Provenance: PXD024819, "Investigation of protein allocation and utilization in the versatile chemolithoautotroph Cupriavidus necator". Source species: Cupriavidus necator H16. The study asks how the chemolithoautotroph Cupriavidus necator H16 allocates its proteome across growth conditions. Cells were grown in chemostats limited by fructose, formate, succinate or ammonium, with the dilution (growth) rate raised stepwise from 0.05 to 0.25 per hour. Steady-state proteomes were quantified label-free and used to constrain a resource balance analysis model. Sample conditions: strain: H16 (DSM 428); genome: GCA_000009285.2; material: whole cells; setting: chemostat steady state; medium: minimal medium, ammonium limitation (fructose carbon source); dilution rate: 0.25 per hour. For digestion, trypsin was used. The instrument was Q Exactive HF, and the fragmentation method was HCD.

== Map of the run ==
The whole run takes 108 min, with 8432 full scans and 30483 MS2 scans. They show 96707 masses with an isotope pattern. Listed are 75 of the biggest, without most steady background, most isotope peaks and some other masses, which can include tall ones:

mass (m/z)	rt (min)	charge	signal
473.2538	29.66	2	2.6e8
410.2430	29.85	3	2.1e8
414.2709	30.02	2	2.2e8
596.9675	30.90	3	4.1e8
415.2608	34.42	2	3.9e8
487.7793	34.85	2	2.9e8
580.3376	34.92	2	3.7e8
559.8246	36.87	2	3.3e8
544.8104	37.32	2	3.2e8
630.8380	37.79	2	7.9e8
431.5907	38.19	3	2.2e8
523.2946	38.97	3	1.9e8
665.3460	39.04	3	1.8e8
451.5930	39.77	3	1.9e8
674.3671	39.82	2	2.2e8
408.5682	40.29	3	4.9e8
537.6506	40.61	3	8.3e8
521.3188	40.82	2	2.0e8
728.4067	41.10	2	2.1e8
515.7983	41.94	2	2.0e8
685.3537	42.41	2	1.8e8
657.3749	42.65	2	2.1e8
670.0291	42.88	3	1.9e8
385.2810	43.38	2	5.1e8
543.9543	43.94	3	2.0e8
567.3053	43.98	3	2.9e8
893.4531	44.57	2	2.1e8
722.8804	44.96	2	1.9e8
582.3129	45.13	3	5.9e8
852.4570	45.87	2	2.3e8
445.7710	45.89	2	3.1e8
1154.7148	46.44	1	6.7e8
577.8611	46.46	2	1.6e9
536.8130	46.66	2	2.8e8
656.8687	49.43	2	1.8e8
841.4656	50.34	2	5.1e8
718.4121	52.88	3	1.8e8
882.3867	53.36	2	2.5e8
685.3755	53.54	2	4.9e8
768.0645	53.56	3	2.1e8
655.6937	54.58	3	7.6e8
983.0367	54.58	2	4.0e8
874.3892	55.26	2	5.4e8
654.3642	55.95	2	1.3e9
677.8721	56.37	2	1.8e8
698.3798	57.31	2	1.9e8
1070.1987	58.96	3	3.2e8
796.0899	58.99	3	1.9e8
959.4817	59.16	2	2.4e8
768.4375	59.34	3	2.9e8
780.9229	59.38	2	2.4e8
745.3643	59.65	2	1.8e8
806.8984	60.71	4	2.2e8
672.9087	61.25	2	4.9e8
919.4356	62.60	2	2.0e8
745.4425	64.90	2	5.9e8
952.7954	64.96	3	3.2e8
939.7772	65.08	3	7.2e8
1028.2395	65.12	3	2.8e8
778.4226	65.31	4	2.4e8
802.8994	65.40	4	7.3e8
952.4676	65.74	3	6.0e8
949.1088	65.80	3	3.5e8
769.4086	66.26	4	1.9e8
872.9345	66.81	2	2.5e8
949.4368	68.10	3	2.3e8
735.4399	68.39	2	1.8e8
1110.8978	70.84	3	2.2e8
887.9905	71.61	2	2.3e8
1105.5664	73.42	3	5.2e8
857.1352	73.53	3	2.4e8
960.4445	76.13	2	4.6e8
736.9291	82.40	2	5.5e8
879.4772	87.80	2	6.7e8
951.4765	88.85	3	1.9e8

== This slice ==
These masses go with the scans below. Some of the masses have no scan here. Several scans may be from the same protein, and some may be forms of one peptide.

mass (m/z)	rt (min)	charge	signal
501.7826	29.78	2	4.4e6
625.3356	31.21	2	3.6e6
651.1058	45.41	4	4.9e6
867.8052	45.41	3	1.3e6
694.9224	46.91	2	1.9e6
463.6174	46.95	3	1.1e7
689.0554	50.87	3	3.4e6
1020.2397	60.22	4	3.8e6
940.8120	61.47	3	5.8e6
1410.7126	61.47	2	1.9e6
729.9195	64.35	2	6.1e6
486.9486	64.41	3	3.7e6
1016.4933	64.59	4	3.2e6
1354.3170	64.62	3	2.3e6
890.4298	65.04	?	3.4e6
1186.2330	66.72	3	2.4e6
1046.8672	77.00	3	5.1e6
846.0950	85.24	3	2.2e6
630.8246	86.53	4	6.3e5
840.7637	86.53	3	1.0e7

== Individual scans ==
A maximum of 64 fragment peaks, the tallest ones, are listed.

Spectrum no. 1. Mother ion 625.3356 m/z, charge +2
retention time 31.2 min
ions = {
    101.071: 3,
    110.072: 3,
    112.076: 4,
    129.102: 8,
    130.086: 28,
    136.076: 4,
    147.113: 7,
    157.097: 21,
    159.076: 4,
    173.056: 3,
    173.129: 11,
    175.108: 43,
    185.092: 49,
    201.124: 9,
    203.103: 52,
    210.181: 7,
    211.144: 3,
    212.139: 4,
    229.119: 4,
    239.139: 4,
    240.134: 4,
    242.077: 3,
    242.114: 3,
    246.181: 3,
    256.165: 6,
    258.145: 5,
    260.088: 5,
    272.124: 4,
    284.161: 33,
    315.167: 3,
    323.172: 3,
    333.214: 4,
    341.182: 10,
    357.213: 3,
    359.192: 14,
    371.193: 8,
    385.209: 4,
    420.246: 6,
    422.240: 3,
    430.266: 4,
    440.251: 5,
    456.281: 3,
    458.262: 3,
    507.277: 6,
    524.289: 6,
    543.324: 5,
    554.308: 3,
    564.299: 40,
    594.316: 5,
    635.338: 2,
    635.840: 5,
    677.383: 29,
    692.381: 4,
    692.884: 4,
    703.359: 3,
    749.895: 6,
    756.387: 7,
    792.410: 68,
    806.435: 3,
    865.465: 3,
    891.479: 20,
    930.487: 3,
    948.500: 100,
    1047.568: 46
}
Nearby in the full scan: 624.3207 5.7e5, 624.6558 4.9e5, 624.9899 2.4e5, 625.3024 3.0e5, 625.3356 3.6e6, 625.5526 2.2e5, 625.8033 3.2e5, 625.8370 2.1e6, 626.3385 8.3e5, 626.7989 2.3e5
Identified fragments: 147.113 = y1 +K, 246.181 = y2 +V, 333.214 = y3 +S, 420.246 = y4 +S, 507.277 = y5 +S, 564.299 = y6 +G, 677.383 = y7 +I, 792.410 = y8 +D, 891.479 = y9 +V, 948.500 = y10 +G, 1047.568 = y11 +V, 524.289 = y11^2, 203.103 = b2 +TT, 359.192 = b4 +VG, 458.262 = b5 +V, 129.102 = y1-18, 130.086 = y1-17, 930.487 = y10-18, 185.092 = b2-18, 284.161 = b3-18, 341.182 = b4-18, 440.251 = b5-18, 175.108 = a2, 430.266 = a5, 157.097 = internal VG, 173.129 = internal TV-28, 201.124 = internal TV, 229.119 = internal DI, 240.134 = internal TVG-18, 256.165 = internal VGV, 258.145 = internal TVG, 272.124 = internal GVD, 357.213 = internal TVGV, 371.193 = internal VGVD, 385.209 = internal GVDI
Call: TTVGVDIGSSSVK, 0.99
Protein: Type IV pilus assembly protein PilM (pilM, A0AAE6DI99)

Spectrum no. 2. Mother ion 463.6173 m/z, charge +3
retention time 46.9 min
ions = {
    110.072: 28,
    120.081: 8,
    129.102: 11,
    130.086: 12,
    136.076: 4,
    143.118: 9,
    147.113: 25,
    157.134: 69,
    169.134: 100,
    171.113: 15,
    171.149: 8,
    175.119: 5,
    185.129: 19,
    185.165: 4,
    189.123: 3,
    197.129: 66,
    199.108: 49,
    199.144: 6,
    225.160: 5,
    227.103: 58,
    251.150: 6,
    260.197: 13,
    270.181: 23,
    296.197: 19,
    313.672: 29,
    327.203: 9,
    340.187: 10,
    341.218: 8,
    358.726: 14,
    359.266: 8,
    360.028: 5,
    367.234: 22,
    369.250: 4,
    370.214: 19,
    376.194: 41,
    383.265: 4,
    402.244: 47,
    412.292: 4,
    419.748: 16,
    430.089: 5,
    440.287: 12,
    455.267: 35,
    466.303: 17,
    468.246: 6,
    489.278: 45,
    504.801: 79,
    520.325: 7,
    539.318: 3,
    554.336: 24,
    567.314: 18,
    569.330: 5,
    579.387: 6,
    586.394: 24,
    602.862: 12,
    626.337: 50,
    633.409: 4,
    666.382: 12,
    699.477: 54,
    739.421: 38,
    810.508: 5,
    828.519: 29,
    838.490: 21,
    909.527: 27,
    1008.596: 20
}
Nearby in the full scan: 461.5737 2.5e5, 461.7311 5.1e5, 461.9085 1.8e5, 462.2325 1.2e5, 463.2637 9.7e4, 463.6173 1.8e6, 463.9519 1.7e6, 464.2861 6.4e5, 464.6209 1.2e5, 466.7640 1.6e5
Identified fragments: 175.119 = y1 +R, 376.194 = y4 +GGS, 489.278 = y5 +L, 626.337 = y6 +H, 313.672 = y6^2, 739.421 = y7 +I, 370.214 = y7^2, 838.490 = y8 +V, 419.748 = y8^2, 909.527 = y9 +A, 455.267 = y9^2, 1008.596 = y10 +V, 504.801 = y10^2, 554.336 = y11^2 +V, 602.862 = y12^2 +P, 402.244 = y12^3, 185.129 = b2 +AL, 157.134 = a2, 143.118 = internal VA-28, 169.134 = internal PV-28, 171.113 = internal VA, 171.149 = internal VV-28, 197.129 = internal PV, 199.144 = internal VV, 251.150 = internal IH, 270.181 = internal VVA, 296.197 = internal PVV, 367.234 = internal PVVA, 369.250 = internal VVAV, 383.265 = internal VAVI, 466.303 = internal PVVAV, 579.387 = internal PVVAVI, 110.072 = immonium H
Call: ALPVVAVIHLGGSR, 0.99
Protein: Type IV pilus assembly protein PilM (pilM, A0AAE6DI99)

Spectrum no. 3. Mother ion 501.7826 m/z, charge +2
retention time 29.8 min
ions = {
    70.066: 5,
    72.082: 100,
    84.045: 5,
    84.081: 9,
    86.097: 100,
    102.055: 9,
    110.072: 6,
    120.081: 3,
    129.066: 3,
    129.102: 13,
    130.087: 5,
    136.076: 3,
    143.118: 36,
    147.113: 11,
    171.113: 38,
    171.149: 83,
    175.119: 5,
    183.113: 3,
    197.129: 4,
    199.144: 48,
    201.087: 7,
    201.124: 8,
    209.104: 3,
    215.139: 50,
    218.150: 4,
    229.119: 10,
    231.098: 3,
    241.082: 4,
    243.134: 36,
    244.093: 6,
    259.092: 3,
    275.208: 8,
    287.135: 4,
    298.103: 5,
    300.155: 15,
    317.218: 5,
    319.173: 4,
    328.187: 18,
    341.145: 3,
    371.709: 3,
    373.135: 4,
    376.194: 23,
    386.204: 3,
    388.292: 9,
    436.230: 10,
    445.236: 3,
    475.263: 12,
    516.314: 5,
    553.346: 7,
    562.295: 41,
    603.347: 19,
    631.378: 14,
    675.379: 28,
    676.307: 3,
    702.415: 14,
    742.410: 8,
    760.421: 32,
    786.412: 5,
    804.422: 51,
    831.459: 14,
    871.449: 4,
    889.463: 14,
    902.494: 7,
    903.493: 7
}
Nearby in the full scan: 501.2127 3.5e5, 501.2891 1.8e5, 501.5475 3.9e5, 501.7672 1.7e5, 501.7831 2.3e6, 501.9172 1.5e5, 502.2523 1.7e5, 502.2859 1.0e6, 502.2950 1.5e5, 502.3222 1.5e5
Identified fragments: 175.119 = y1 +R, 319.173 = y3 +GS, 376.194 = y4 +G, 475.263 = y5 +V, 562.295 = y6 +S, 675.379 = y7 +L, 804.422 = y8 +E, 903.493 = y9 +V, 199.144 = b2 +VV, 328.187 = b3 +E, 786.412 = y8-18, 171.149 = a2, 183.113 = internal LS-18, 201.124 = internal LS, 215.139 = internal EL-28, 229.119 = internal VE, 243.134 = internal EL, 72.082 = immonium V, 84.045 = immonium E-18, 86.097 = immonium L/I, 102.055 = immonium E
Call: VVELSVGGSR, 0.99
Protein: Type IV pilus assembly protein PilM (pilM, A0AAE6DI99)

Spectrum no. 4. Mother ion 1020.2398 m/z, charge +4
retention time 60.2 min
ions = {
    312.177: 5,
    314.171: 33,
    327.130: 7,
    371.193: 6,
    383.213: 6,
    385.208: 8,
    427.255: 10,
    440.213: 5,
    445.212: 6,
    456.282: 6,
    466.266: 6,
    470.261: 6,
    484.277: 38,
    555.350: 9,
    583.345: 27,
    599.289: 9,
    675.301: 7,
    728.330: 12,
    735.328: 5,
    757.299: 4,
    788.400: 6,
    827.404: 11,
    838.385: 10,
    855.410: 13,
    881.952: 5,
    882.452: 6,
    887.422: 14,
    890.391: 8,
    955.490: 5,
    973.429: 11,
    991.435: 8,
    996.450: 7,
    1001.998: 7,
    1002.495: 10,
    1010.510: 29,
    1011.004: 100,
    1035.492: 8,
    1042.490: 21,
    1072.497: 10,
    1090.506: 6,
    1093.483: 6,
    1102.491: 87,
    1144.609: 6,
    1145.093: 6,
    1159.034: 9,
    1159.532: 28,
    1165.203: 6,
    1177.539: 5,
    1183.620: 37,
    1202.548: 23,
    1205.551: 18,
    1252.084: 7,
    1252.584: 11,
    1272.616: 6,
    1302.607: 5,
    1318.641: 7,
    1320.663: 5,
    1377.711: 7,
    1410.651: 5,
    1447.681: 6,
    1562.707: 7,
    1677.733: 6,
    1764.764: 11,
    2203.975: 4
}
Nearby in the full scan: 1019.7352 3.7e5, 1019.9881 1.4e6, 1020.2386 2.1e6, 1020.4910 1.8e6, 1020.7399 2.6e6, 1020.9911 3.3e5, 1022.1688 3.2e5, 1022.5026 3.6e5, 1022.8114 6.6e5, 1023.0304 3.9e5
Identified fragments: 312.177 = y2 +HR, 383.213 = y3 +A, 599.289 = y5 +SE, 728.330 = y6 +E, 827.404 = y7 +V, 1042.490 = y9 +SQ, 1205.551 = y10 +Y, 1318.641 = y11 +L, 440.213 = y11^3, 1447.681 = y12 +E, 1562.707 = y13 +D, 1677.733 = y14 +D, 1764.764 = y15 +S, 996.450 = y17^2 +NL, 2203.975 = y19 +PD, 1102.491 = y19^2, 735.328 = y19^3, 1159.034 = y20^2 +L, 1202.548 = y21^2 +S, 1252.084 = y22^2 +V, 1302.607 = y23^2 +T, 1165.203 = y31^3, 314.171 = b3 +DVV, 427.255 = b4 +L, 484.277 = b5 +G, 583.345 = b6 +V, 1093.483 = y19-18^2, 466.266 = b5-18, 456.282 = a5, 555.350 = a6, 327.130 = internal PDN, 445.212 = internal PSM[+15.9949]L, 675.301 = internal PSM[+15.9949]LTE, 1159.532 = y20^2 M+1, 1252.584 = y22^2 M+1
Call: DVVLGVPSM[+15.9949]LTESQTVSLPDNLSDDELYSQVESEAHR with an M+2 precursor, 0.98
Protein: Type IV pilus assembly protein PilM (pilM, A0AAE6DI99)

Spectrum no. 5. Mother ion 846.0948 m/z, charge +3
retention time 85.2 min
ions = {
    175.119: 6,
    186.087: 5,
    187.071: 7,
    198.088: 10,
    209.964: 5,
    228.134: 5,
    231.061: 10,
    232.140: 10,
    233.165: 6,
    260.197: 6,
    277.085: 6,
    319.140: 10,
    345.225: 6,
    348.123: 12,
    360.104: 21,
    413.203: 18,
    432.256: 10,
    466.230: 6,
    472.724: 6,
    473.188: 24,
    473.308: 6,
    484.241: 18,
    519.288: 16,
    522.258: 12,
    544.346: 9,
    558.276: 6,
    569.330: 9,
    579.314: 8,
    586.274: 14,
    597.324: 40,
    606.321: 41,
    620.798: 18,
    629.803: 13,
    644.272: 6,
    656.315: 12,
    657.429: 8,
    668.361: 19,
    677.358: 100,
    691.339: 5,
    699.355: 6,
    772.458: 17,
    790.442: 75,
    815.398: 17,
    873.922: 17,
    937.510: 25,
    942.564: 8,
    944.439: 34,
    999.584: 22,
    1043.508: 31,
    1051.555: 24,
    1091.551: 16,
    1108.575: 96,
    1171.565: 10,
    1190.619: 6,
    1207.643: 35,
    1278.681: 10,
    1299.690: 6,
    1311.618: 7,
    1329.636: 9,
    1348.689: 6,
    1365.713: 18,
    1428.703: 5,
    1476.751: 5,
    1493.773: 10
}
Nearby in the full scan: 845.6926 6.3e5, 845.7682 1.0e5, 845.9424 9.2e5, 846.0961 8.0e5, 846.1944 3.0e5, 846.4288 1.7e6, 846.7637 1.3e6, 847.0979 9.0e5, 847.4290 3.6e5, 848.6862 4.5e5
Identified fragments: 175.119 = y1 +R, 232.140 = y2 +G, 345.225 = y3 +L, 432.256 = y4 +S, 519.288 = y5 +S, 606.321 = y6 +S, 677.358 = y7 +A, 790.442 = y8 +I, 937.510 = y9 +F, 1051.555 = y10 +N, 1108.575 = y11 +G, 1207.643 = y12 +V, 1278.681 = y13 +A, 1365.713 = y14 +S, 1493.773 = y15 +Q, 413.203 = b4, 484.241 = b5 +A, 597.324 = b6 +L, 668.361 = b7 +A, 815.398 = b8 +M[+15.9949], 944.439 = b9 +E, 1043.508 = b10 +V, 1171.565 = b11 +Q, 1329.636 = b13 +SA, 1428.703 = b14 +V, 1091.551 = y11-17, 1190.619 = y12-17, 1348.689 = y14-17, 1476.751 = y15-17, 466.230 = b5-18, 579.314 = b6-18, 1311.618 = b13-18, 569.330 = a6, 187.071 = internal DA, 228.134 = internal VQ, 277.085 = internal M[+15.9949]E, 319.140 = internal GNF, 348.123 = internal AM[+15.9949]E
Call: PSLDALAM[+15.9949]EVQSAVGNFIASSSLGR, 0.99
Protein: Type IV pilus assembly protein PilM (pilM, A0AAE6DI99)

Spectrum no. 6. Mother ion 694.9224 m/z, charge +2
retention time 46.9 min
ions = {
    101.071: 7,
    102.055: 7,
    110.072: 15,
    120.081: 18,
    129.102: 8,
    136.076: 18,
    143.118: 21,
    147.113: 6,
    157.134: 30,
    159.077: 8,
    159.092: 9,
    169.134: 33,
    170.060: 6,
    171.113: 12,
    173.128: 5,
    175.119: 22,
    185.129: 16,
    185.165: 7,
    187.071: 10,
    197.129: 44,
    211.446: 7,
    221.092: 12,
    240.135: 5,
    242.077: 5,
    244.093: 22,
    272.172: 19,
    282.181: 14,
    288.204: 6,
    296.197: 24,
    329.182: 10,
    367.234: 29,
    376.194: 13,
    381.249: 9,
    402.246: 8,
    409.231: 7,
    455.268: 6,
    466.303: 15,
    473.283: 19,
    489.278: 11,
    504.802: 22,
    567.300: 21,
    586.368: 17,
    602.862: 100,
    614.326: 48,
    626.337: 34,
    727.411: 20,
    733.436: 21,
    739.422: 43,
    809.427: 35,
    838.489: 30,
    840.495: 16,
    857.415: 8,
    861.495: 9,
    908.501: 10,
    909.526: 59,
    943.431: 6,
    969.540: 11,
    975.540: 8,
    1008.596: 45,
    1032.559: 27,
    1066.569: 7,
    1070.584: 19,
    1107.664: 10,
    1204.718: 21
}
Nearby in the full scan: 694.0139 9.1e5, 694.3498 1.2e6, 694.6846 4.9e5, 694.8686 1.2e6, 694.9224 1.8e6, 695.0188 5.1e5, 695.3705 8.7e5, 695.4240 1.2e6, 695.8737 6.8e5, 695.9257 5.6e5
The same neutral mass as scan 2, in a different charge state and at about the same time. Shared peaks include scan 2's y6, y7, y8, y9, y9^2, y10, y10^2 and y12^2.
Identified fragments: 175.119 = y1 +R, 376.194 = y4 +GGS, 489.278 = y5 +L, 626.337 = y6 +H, 739.422 = y7 +I, 838.489 = y8 +V, 909.526 = y9 +A, 455.268 = y9^2, 1008.596 = y10 +V, 504.802 = y10^2, 1107.664 = y11 +V, 1204.718 = y12 +P, 602.862 = y12^2, 185.129 = b2 +AL, 282.181 = b3 +P, 381.249 = b4 +V, 157.134 = a2, 143.118 = internal VA-28, 169.134 = internal PV-28, 171.113 = internal VA, 197.129 = internal PV, 296.197 = internal PVV, 367.234 = internal PVVA, 466.303 = internal PVVAV, 110.072 = immonium H
Call: ALPVVAVIHLGGSR, 0.99
Protein: Type IV pilus assembly protein PilM (pilM, A0AAE6DI99)
Probable second peptide in the scan: GEGLGNQFLANIR/2 at m/z 694.87, with 187.071 = b2, 244.093 = b3, 288.204 = y2, 402.246 = y3, 473.283 = y4, 586.368 = y5, 733.436 = y6, 861.495 = y7, 975.540 = y8, 1032.559 = y9

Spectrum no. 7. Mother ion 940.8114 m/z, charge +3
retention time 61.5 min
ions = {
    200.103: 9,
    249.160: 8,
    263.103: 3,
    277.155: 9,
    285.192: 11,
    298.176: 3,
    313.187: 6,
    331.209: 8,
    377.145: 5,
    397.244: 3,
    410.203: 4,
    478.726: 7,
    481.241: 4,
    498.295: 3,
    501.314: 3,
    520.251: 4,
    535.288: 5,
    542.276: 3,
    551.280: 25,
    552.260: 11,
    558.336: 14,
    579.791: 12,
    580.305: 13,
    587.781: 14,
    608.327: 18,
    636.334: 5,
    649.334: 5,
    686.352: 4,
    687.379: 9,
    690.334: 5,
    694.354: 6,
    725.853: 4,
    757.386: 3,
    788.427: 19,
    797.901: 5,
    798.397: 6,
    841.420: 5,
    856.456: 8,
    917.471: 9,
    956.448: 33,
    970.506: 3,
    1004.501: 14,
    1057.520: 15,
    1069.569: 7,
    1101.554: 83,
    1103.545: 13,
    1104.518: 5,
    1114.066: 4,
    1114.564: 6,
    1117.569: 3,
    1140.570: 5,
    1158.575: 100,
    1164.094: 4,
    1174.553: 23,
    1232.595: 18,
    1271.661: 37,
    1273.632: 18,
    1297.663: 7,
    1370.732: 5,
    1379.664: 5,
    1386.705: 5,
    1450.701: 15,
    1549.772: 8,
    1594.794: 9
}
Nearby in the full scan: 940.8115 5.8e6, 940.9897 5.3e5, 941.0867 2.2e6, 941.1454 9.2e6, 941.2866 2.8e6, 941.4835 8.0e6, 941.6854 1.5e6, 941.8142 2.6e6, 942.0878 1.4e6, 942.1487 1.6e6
Identified fragments: 331.209 = y3 +GVR, 501.314 = y5 +GI, 558.336 = y6 +G, 687.379 = y7 +E, 788.427 = y8 +T, 917.471 = y9 +E, 1004.501 = y10 +S, 1101.554 = y11 +P, 551.280 = y11^2, 1158.575 = y12 +G, 579.791 = y12^2, 1271.661 = y13 +I, 636.334 = y13^2, 1370.732 = y14 +V, 277.155 = b2 +LY, 686.352 = b6, 757.386 = b7 +A, 856.456 = b8 +V, 970.506 = b9 +N, 1117.569 = b10 +F, 1232.595 = b11 +D, 1379.664 = b12 +F, 1450.701 = b13 +A, 1549.772 = b14 +V, 542.276 = y11-18^2, 1140.570 = y12-18, 249.160 = a2, 200.103 = internal QA, 263.103 = internal FD, 377.145 = internal NFD, 410.203 = internal PPSQ, 481.241 = internal PPSQA, 580.305 = internal PPSQAV
Call: LYPPSQAVNFDFAVIGPSETEGGIGVR, 0.99
Protein: Type IV pilus assembly protein PilM (pilM, A0AAE6DI99)

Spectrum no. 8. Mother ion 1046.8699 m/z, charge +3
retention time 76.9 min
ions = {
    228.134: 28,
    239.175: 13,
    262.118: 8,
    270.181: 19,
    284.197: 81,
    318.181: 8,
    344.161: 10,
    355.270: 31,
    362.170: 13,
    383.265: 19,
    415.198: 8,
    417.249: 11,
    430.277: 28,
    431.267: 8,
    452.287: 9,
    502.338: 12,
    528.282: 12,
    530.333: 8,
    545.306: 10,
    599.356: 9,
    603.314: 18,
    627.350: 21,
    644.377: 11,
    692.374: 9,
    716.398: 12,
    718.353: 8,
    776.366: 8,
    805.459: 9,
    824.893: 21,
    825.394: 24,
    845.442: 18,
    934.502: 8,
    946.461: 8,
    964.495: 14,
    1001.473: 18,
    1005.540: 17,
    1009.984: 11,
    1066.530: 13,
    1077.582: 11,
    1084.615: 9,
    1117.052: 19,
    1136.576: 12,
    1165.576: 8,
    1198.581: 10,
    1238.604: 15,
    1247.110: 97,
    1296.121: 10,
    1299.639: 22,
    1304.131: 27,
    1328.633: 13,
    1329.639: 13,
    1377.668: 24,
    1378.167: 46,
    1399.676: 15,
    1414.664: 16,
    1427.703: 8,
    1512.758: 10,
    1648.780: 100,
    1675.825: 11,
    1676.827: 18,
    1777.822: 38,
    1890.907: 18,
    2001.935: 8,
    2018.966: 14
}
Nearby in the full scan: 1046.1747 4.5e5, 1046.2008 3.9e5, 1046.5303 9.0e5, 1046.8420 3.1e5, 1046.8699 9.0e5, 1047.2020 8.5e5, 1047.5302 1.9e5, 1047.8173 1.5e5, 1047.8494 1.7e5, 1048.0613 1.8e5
Identified fragments: 430.277 = y4, 545.306 = y5 +D, 692.374 = y6 +F, 805.459 = y7 +L, 934.502 = y8 +E, 1136.576 = y10 +MA, 1299.639 = y11 +Y, 1414.664 = y12 +D, 776.366 = y13^2 +H, 1648.780 = y14 +P, 824.893 = y14^2, 1777.822 = y15 +E, 1890.907 = y16 +I, 2018.966 = y17 +Q, 1009.984 = y17^2, 1117.052 = y19^2 +TI, 1198.581 = y20^2 +Y, 1247.110 = y21^2 +P, 1304.131 = y22^2 +N, 1377.668 = y23^2 +F, 284.197 = b3 +LGL, 383.265 = b4 +V, 530.333 = b5 +F, 644.377 = b6 +N, 1005.540 = b9 +PYT, 1066.530 = b18^2, 528.282 = y5-17, 2001.935 = y17-17, 1001.473 = y17-17^2, 1238.604 = y21-17^2, 627.350 = b6-17, 355.270 = a4, 502.338 = a5, 262.118 = internal FN, 270.181 = internal GLV, 344.161 = internal PYT-18, 362.170 = internal PYT, 417.249 = internal GLVF, 603.314 = internal PYTIQ, 716.398 = internal PYTIQI, 825.394 = y14^2 M+1, 1378.167 = y23^2 M+1
Call: LGLVFNPYTIQIEPHDYMAELFDAIAR with an M+2 precursor, 0.99
Protein: Adenylosuccinate lyase (purB, Q0K722)

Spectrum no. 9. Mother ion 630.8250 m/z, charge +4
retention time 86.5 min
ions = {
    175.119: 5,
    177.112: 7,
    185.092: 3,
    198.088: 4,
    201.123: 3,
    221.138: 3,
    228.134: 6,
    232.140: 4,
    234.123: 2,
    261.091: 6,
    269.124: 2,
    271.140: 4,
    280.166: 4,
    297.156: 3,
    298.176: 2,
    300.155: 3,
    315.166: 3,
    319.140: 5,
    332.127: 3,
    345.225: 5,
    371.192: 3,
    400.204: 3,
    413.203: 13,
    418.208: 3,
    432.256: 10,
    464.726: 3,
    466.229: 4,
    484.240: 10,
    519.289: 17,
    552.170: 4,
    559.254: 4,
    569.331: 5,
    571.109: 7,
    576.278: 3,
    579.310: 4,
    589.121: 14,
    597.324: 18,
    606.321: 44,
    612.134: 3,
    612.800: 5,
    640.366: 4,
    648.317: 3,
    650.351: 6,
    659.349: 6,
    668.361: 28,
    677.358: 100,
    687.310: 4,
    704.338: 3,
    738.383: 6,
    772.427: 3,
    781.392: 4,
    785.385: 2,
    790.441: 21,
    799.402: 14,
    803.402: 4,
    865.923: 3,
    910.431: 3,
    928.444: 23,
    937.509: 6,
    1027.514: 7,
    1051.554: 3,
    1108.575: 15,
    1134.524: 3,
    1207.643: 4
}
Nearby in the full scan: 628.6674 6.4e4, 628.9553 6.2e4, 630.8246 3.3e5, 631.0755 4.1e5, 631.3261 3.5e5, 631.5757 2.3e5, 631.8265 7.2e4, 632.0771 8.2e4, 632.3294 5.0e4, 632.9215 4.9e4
Compared with scan 5, this peptide measures about 15.99 Da lighter. Recurring here: scan 5's y5, y6, y7, y8, y9, y10, y11 and y12. Moved by the same mass: scan 5's b8 to 799.402, b9 to 928.444, b10 to 1027.514.
Identified fragments: 175.119 = y1 +R, 232.140 = y2 +G, 345.225 = y3 +L, 432.256 = y4 +S, 519.289 = y5 +S, 606.321 = y6 +S, 677.358 = y7 +A, 790.441 = y8 +I, 937.509 = y9 +F, 1051.554 = y10 +N, 1108.575 = y11 +G, 1207.643 = y12 +V, 185.092 = b2 +PS, 298.176 = b3 +L, 413.203 = b4 +D, 484.240 = b5 +A, 597.324 = b6 +L, 668.361 = b7 +A, 799.402 = b8 +M, 928.444 = b9 +E, 1027.514 = b10 +V, 659.349 = y7-18, 772.427 = y8-18, 738.383 = y15-18^2, 280.166 = b3-18, 466.229 = b5-18, 579.310 = b6-18, 650.351 = b7-18, 781.392 = b8-18, 910.431 = b9-18, 569.331 = a6, 640.366 = a7, 201.123 = internal SL, 228.134 = internal VQ, 261.091 = internal ME, 271.140 = internal VGN, 297.156 = internal VQS-18, 300.155 = internal LDA, 315.166 = internal VQS, 319.140 = internal GNF, 332.127 = internal AME, 371.192 = internal DALA, 418.208 = internal VGNF
Call: PSLDALAMEVQSAVGNFIASSSLGR, 0.99
Protein: Type IV pilus assembly protein PilM (pilM, A0AAE6DI99)

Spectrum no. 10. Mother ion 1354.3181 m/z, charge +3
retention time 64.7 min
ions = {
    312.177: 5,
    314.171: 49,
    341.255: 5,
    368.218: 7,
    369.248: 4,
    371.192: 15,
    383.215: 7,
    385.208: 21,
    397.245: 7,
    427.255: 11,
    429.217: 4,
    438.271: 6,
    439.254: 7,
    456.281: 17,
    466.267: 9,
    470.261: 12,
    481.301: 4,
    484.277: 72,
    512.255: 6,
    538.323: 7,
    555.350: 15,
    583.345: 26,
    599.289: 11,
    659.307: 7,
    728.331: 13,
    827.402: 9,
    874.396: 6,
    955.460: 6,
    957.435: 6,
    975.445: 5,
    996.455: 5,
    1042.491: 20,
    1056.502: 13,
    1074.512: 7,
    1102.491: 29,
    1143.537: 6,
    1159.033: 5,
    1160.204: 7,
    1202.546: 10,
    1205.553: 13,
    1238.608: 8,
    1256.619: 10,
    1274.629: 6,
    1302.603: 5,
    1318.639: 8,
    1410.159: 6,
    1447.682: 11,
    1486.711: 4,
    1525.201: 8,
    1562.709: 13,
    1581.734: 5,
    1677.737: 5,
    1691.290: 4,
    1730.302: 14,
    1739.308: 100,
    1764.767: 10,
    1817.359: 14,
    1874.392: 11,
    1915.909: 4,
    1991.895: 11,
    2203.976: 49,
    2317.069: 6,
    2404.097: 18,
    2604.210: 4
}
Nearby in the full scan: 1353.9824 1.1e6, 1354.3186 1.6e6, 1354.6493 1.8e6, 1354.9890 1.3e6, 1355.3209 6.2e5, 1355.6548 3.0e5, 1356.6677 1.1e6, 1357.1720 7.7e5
Identified fragments: 312.177 = y2 +HR, 383.215 = y3 +A, 512.255 = y4 +E, 599.289 = y5 +S, 728.331 = y6 +E, 827.402 = y7 +V, 955.460 = y8 +Q, 1042.491 = y9 +S, 1205.553 = y10 +Y, 1318.639 = y11 +L, 1447.682 = y12 +E, 1562.709 = y13 +D, 1677.737 = y14 +D, 1764.767 = y15 +S, 1991.895 = y17 +NL, 996.455 = y17^2, 2203.976 = y19 +PD, 1102.491 = y19^2, 2317.069 = y20 +L, 1159.033 = y20^2, 2404.097 = y21 +S, 1202.546 = y21^2, 2604.210 = y23 +TV, 1302.603 = y23^2, 1410.159 = y25^2 +SQ, 1525.201 = y27^2 +TE, 1581.734 = y28^2 +L, 1739.308 = y31^2 +PSM, 1817.359 = y33^2 +GV, 314.171 = b3 +DVV, 427.255 = b4 +L, 484.277 = b5 +G, 583.345 = b6 +V, 1730.302 = y31-18^2, 466.267 = b5-18, 456.281 = a5, 555.350 = a6, 369.248 = internal VVLG, 397.245 = internal VSLP, 429.217 = internal PSML, 659.307 = internal PSMLTE
Call: DVVLGVPSMLTESQTVSLPDNLSDDELYSQVESEAHR with an M+1 precursor, 0.99
Protein: Type IV pilus assembly protein PilM (pilM, A0AAE6DI99)

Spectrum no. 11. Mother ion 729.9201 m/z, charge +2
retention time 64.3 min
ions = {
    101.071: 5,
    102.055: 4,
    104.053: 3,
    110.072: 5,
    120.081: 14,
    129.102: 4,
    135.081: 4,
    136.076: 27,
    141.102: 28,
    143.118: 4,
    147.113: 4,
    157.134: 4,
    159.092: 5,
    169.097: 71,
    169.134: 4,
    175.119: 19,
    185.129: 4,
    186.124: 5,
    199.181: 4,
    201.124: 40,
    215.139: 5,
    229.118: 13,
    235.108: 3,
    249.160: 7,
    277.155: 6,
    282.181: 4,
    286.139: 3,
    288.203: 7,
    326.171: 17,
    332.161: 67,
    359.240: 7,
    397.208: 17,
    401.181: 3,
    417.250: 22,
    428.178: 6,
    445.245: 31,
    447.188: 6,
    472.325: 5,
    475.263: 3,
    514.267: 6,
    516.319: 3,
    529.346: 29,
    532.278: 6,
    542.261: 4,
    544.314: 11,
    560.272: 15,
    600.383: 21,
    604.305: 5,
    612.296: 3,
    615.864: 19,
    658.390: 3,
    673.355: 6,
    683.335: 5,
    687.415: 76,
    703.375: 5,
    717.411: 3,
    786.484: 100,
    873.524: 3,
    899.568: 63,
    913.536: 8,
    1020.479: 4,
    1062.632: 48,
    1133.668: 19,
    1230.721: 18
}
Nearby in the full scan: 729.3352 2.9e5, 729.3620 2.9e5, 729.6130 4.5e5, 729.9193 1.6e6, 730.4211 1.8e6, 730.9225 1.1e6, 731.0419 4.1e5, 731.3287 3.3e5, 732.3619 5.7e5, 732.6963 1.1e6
Identified fragments: 175.119 = y1 +R, 288.203 = y2 +L, 359.240 = y3 +A, 472.325 = y4 +L, 529.346 = y5 +G, 600.383 = y6 +A, 687.415 = y7 +S, 786.484 = y8 +V, 899.568 = y9 +I, 1062.632 = y10 +Y, 1133.668 = y11 +A, 1230.721 = y12 +P, 615.864 = y12^2, 229.118 = b2 +DL, 326.171 = b3 +P, 397.208 = b4 +A, 560.272 = b5 +Y, 673.355 = b6 +I, 542.261 = b5-18, 201.124 = a2, 532.278 = a5, 141.102 = internal PA-28, 157.134 = internal LA-28, 169.097 = internal PA, 185.129 = internal LA, 235.108 = internal AY, 249.160 = internal YI-28, 277.155 = internal YI, 282.181 = internal LPA, 332.161 = internal PAY, 445.245 = internal LPAY, 544.314 = internal PAYIV, 136.076 = immonium Y
Call: DLPAYIVSAGLALR, 0.99
Protein: Type IV pilus assembly protein PilM (pilM, A0AAE6DI99)

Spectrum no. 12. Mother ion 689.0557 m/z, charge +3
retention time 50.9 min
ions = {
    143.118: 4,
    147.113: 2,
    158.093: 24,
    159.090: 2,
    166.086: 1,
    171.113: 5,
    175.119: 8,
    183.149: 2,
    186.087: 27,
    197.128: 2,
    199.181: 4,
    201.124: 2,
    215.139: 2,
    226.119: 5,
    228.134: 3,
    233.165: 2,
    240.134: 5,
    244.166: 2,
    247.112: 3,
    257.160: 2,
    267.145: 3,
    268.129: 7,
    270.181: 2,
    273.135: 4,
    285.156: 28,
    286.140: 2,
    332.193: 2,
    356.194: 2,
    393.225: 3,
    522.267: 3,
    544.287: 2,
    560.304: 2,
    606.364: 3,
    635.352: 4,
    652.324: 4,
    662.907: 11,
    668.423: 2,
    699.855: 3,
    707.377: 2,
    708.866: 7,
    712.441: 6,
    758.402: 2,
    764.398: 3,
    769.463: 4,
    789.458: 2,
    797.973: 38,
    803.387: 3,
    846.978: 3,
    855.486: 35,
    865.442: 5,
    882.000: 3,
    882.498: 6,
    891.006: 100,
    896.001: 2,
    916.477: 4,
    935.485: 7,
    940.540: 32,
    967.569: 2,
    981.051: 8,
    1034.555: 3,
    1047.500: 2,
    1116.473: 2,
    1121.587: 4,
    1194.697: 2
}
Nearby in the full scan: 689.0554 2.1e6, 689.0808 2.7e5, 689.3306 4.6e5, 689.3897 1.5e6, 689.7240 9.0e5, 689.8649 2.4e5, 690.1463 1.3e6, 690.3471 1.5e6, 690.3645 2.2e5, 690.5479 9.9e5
Identified fragments: 175.119 = y1 +R, 606.364 = y11^2, 662.907 = y12^2 +I, 712.441 = y13^2 +V, 769.463 = y14^2 +N, 797.973 = y15^2 +G, 855.486 = y16^2 +D, 891.006 = y17^2 +A, 940.540 = y18^2 +V, 186.087 = b2 +NA, 285.156 = b3 +V, 356.194 = b4 +A, 668.423 = y6-17, 967.569 = y9-17, 1194.697 = y11-17, 789.458 = y15-17^2, 846.978 = y16-17^2, 882.000 = y17-18^2, 882.498 = y17-17^2, 267.145 = b3-18, 268.129 = b3-17, 158.093 = a2, 257.160 = a3, 143.118 = internal AV-28, 171.113 = internal AV, 228.134 = internal IN, 270.181 = internal VGI, 286.140 = internal VAD
Call: NAVADGNVINIEAVGIALRR, 0.90
Protein: Type IV pilus assembly protein PilM (pilM, A0AAE6DI99)

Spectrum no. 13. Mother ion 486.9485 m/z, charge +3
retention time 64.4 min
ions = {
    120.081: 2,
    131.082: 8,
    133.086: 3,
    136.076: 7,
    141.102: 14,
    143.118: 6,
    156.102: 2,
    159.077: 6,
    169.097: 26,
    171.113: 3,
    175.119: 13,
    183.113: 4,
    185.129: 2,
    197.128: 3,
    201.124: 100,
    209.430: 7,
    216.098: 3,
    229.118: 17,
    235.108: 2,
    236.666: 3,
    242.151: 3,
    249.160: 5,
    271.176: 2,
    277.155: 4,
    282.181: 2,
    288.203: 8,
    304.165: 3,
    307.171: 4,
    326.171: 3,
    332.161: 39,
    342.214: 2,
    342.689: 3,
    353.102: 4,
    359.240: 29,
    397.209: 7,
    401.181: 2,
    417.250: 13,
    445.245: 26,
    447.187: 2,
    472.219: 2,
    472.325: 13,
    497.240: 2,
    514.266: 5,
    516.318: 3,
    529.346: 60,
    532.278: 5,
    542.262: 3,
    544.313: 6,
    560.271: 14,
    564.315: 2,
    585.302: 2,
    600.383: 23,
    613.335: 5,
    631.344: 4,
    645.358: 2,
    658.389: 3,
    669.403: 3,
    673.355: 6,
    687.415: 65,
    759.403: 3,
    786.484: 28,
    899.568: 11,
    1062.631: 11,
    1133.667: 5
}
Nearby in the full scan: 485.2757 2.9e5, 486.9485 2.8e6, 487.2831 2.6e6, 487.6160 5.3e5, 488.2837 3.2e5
The same neutral mass as scan 11, in a different charge state and at about the same time. The peaks in common include that scan's y4, y5, y6, y7, y8, y9, y10 and y11.
Identified fragments: 175.119 = y1 +R, 288.203 = y2 +L, 359.240 = y3 +A, 472.325 = y4 +L, 236.666 = y4^2, 529.346 = y5 +G, 600.383 = y6 +A, 687.415 = y7 +S, 786.484 = y8 +V, 899.568 = y9 +I, 1062.631 = y10 +Y, 1133.667 = y11 +A, 229.118 = b2 +DL, 326.171 = b3 +P, 397.209 = b4 +A, 560.271 = b5 +Y, 673.355 = b6 +I, 271.176 = y2-17, 342.214 = y3-17, 669.403 = y7-18, 542.262 = b5-18, 201.124 = a2, 532.278 = a5, 645.358 = a6, 131.082 = internal SA-28, 141.102 = internal PA-28, 143.118 = internal GL-28, 159.077 = internal SA, 169.097 = internal PA, 171.113 = internal GL, 185.129 = internal LA, 216.098 = internal SAG, 235.108 = internal AY, 242.151 = internal AGL, 249.160 = internal YI-28, 277.155 = internal YI, 282.181 = internal LPA, 332.161 = internal PAY, 445.245 = internal LPAY, 544.313 = internal PAYIV, 631.344 = internal PAYIVS, 136.076 = immonium Y
Call: DLPAYIVSAGLALR, 0.99
Protein: Type IV pilus assembly protein PilM (pilM, A0AAE6DI99)

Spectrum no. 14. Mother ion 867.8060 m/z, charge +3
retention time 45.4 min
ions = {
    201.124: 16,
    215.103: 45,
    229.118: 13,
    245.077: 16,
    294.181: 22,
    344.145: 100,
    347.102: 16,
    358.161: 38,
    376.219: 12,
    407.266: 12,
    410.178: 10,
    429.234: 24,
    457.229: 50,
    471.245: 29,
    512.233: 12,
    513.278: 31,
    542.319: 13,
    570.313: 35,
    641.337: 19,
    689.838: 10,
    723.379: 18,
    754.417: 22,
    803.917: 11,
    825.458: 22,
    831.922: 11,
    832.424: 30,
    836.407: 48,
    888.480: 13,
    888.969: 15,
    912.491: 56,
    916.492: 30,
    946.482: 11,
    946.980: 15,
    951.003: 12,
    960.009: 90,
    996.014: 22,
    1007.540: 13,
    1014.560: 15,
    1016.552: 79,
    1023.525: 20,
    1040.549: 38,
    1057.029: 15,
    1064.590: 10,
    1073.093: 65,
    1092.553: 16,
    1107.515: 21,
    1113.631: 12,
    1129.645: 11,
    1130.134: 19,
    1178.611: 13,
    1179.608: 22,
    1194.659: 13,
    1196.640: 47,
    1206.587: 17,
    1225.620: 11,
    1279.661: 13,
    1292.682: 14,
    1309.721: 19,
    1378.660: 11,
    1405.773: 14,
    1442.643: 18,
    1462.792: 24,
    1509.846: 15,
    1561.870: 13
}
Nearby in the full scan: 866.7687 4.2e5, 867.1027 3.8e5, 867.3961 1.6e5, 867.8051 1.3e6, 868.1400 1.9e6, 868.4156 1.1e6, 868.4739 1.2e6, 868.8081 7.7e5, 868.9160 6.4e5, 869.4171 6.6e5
Identified fragments: 376.219 = y3 +QTK, 513.278 = y4 +H, 641.337 = y5 +Q, 754.417 = y6 +I, 825.458 = y7 +A, 912.491 = y8 +S, 1040.549 = y9 +Q, 1196.640 = y11 +GV, 1309.721 = y12 +L, 1509.846 = y14 +SL, 916.492 = y18^2, 960.009 = y19^2 +S, 1016.552 = y20^2 +L, 1073.093 = y21^2 +L, 1129.645 = y22^2 +I, 215.103 = b2 +VD, 344.145 = b3 +E, 457.229 = b4 +I, 570.313 = b5 +L, 1179.608 = b12, 1292.682 = b13 +L, 1405.773 = b14 +L, 1462.792 = b15 +G, 1561.870 = b16 +V, 1023.525 = y9-17, 951.003 = y19-18^2, 1007.540 = y20-18^2, 429.234 = a4, 542.319 = a5, 201.124 = internal LS, 245.077 = internal DE, 358.161 = internal DEI, 471.245 = internal DEIL
Call: VDEILLSGGHASLLGVQSAIQHQTK, 0.99
Protein: Type IV pilus assembly protein PilM (pilM, A0AAE6DI99)

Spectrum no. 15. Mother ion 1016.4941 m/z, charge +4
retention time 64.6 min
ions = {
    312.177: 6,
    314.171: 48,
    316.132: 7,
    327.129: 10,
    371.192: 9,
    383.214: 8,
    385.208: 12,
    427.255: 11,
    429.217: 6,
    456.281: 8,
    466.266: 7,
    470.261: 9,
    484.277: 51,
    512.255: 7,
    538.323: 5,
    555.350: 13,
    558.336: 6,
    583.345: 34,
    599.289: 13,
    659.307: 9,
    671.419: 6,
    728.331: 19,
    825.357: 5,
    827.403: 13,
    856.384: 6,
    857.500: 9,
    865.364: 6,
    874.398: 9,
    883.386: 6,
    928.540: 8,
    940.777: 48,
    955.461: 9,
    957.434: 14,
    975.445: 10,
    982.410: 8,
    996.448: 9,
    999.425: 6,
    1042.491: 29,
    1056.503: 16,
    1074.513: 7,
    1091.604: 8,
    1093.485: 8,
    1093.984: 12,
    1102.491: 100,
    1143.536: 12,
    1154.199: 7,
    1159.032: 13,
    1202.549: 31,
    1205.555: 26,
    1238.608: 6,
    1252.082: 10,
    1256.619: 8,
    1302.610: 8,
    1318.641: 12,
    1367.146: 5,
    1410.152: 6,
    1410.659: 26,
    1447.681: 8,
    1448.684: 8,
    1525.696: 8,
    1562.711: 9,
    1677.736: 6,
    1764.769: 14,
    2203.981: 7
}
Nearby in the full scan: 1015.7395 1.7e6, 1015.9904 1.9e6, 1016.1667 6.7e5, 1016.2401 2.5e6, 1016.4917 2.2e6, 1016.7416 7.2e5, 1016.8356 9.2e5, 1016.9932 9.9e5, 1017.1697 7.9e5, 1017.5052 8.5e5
Identified fragments: 312.177 = y2 +HR, 383.214 = y3 +A, 512.255 = y4 +E, 599.289 = y5 +S, 728.331 = y6 +E, 827.403 = y7 +V, 955.461 = y8 +Q, 1042.491 = y9 +S, 1205.555 = y10 +Y, 1318.641 = y11 +L, 1447.681 = y12 +E, 1562.711 = y13 +D, 1677.736 = y14 +D, 1764.769 = y15 +S, 996.448 = y17^2 +NL, 2203.981 = y19 +PD, 1102.491 = y19^2, 1159.032 = y20^2 +L, 1202.549 = y21^2 +S, 1252.082 = y22^2 +V, 1302.610 = y23^2 +T, 1410.152 = y25^2 +SQ, 314.171 = b3 +DVV, 427.255 = b4 +L, 484.277 = b5 +G, 583.345 = b6 +V, 1093.485 = y19-18^2, 1093.984 = y19-17^2, 466.266 = b5-18, 456.281 = a5, 555.350 = a6, 316.132 = internal PSM, 327.129 = internal PDN, 429.217 = internal PSML, 659.307 = internal PSMLTE, 1410.659 = y25^2 M+1, 1448.684 = y12 M+1
Call: DVVLGVPSMLTESQTVSLPDNLSDDELYSQVESEAHR with an M+3 precursor, 0.98
Protein: Type IV pilus assembly protein PilM (pilM, A0AAE6DI99)

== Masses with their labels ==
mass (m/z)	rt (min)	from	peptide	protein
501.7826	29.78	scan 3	VVELSVGGSR	pilM
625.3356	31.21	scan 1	TTVGVDIGSSSVK	pilM
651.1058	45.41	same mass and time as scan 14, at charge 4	VDEILLSGGHASLLGVQSAIQHQTK	pilM
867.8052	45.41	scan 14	VDEILLSGGHASLLGVQSAIQHQTK	pilM
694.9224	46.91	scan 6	ALPVVAVIHLGGSR	pilM
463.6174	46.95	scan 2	ALPVVAVIHLGGSR	pilM
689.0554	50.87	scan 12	NAVADGNVINIEAVGIALRR	pilM
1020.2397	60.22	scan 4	DVVLGVPSM[+15.9949]LTESQTVSLPDNLSDDELYSQVESEAHR with an M+2 precursor	pilM
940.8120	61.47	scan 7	LYPPSQAVNFDFAVIGPSETEGGIGVR	pilM
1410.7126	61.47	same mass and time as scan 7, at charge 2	LYPPSQAVNFDFAVIGPSETEGGIGVR	pilM
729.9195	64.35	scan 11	DLPAYIVSAGLALR	pilM
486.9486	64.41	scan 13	DLPAYIVSAGLALR	pilM
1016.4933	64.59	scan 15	DVVLGVPSMLTESQTVSLPDNLSDDELYSQVESEAHR with an M+3 precursor	pilM
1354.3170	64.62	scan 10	DVVLGVPSMLTESQTVSLPDNLSDDELYSQVESEAHR with an M+1 precursor	pilM
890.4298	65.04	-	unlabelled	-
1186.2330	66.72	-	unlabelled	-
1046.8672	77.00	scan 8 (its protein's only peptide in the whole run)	LGLVFNPYTIQIEPHDYMAELFDAIAR with an M+2 precursor	purB (rests on one peptide)
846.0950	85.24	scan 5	PSLDALAM[+15.9949]EVQSAVGNFIASSSLGR	pilM
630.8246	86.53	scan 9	PSLDALAMEVQSAVGNFIASSSLGR	pilM
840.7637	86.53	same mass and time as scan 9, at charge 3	PSLDALAMEVQSAVGNFIASSSLGR	pilM

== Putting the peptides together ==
- Scans 1, 2, 3, 4, 5, 6, 7, 9, 10, 11, 12, 13, 14 and 15: 9 peptides of Type IV pilus assembly protein PilM (pilM, A0AAE6DI99). These scans cover residues 13-35, 51-70, 81-144, 198-211, 270-319 and 345-358 of its 361 residues.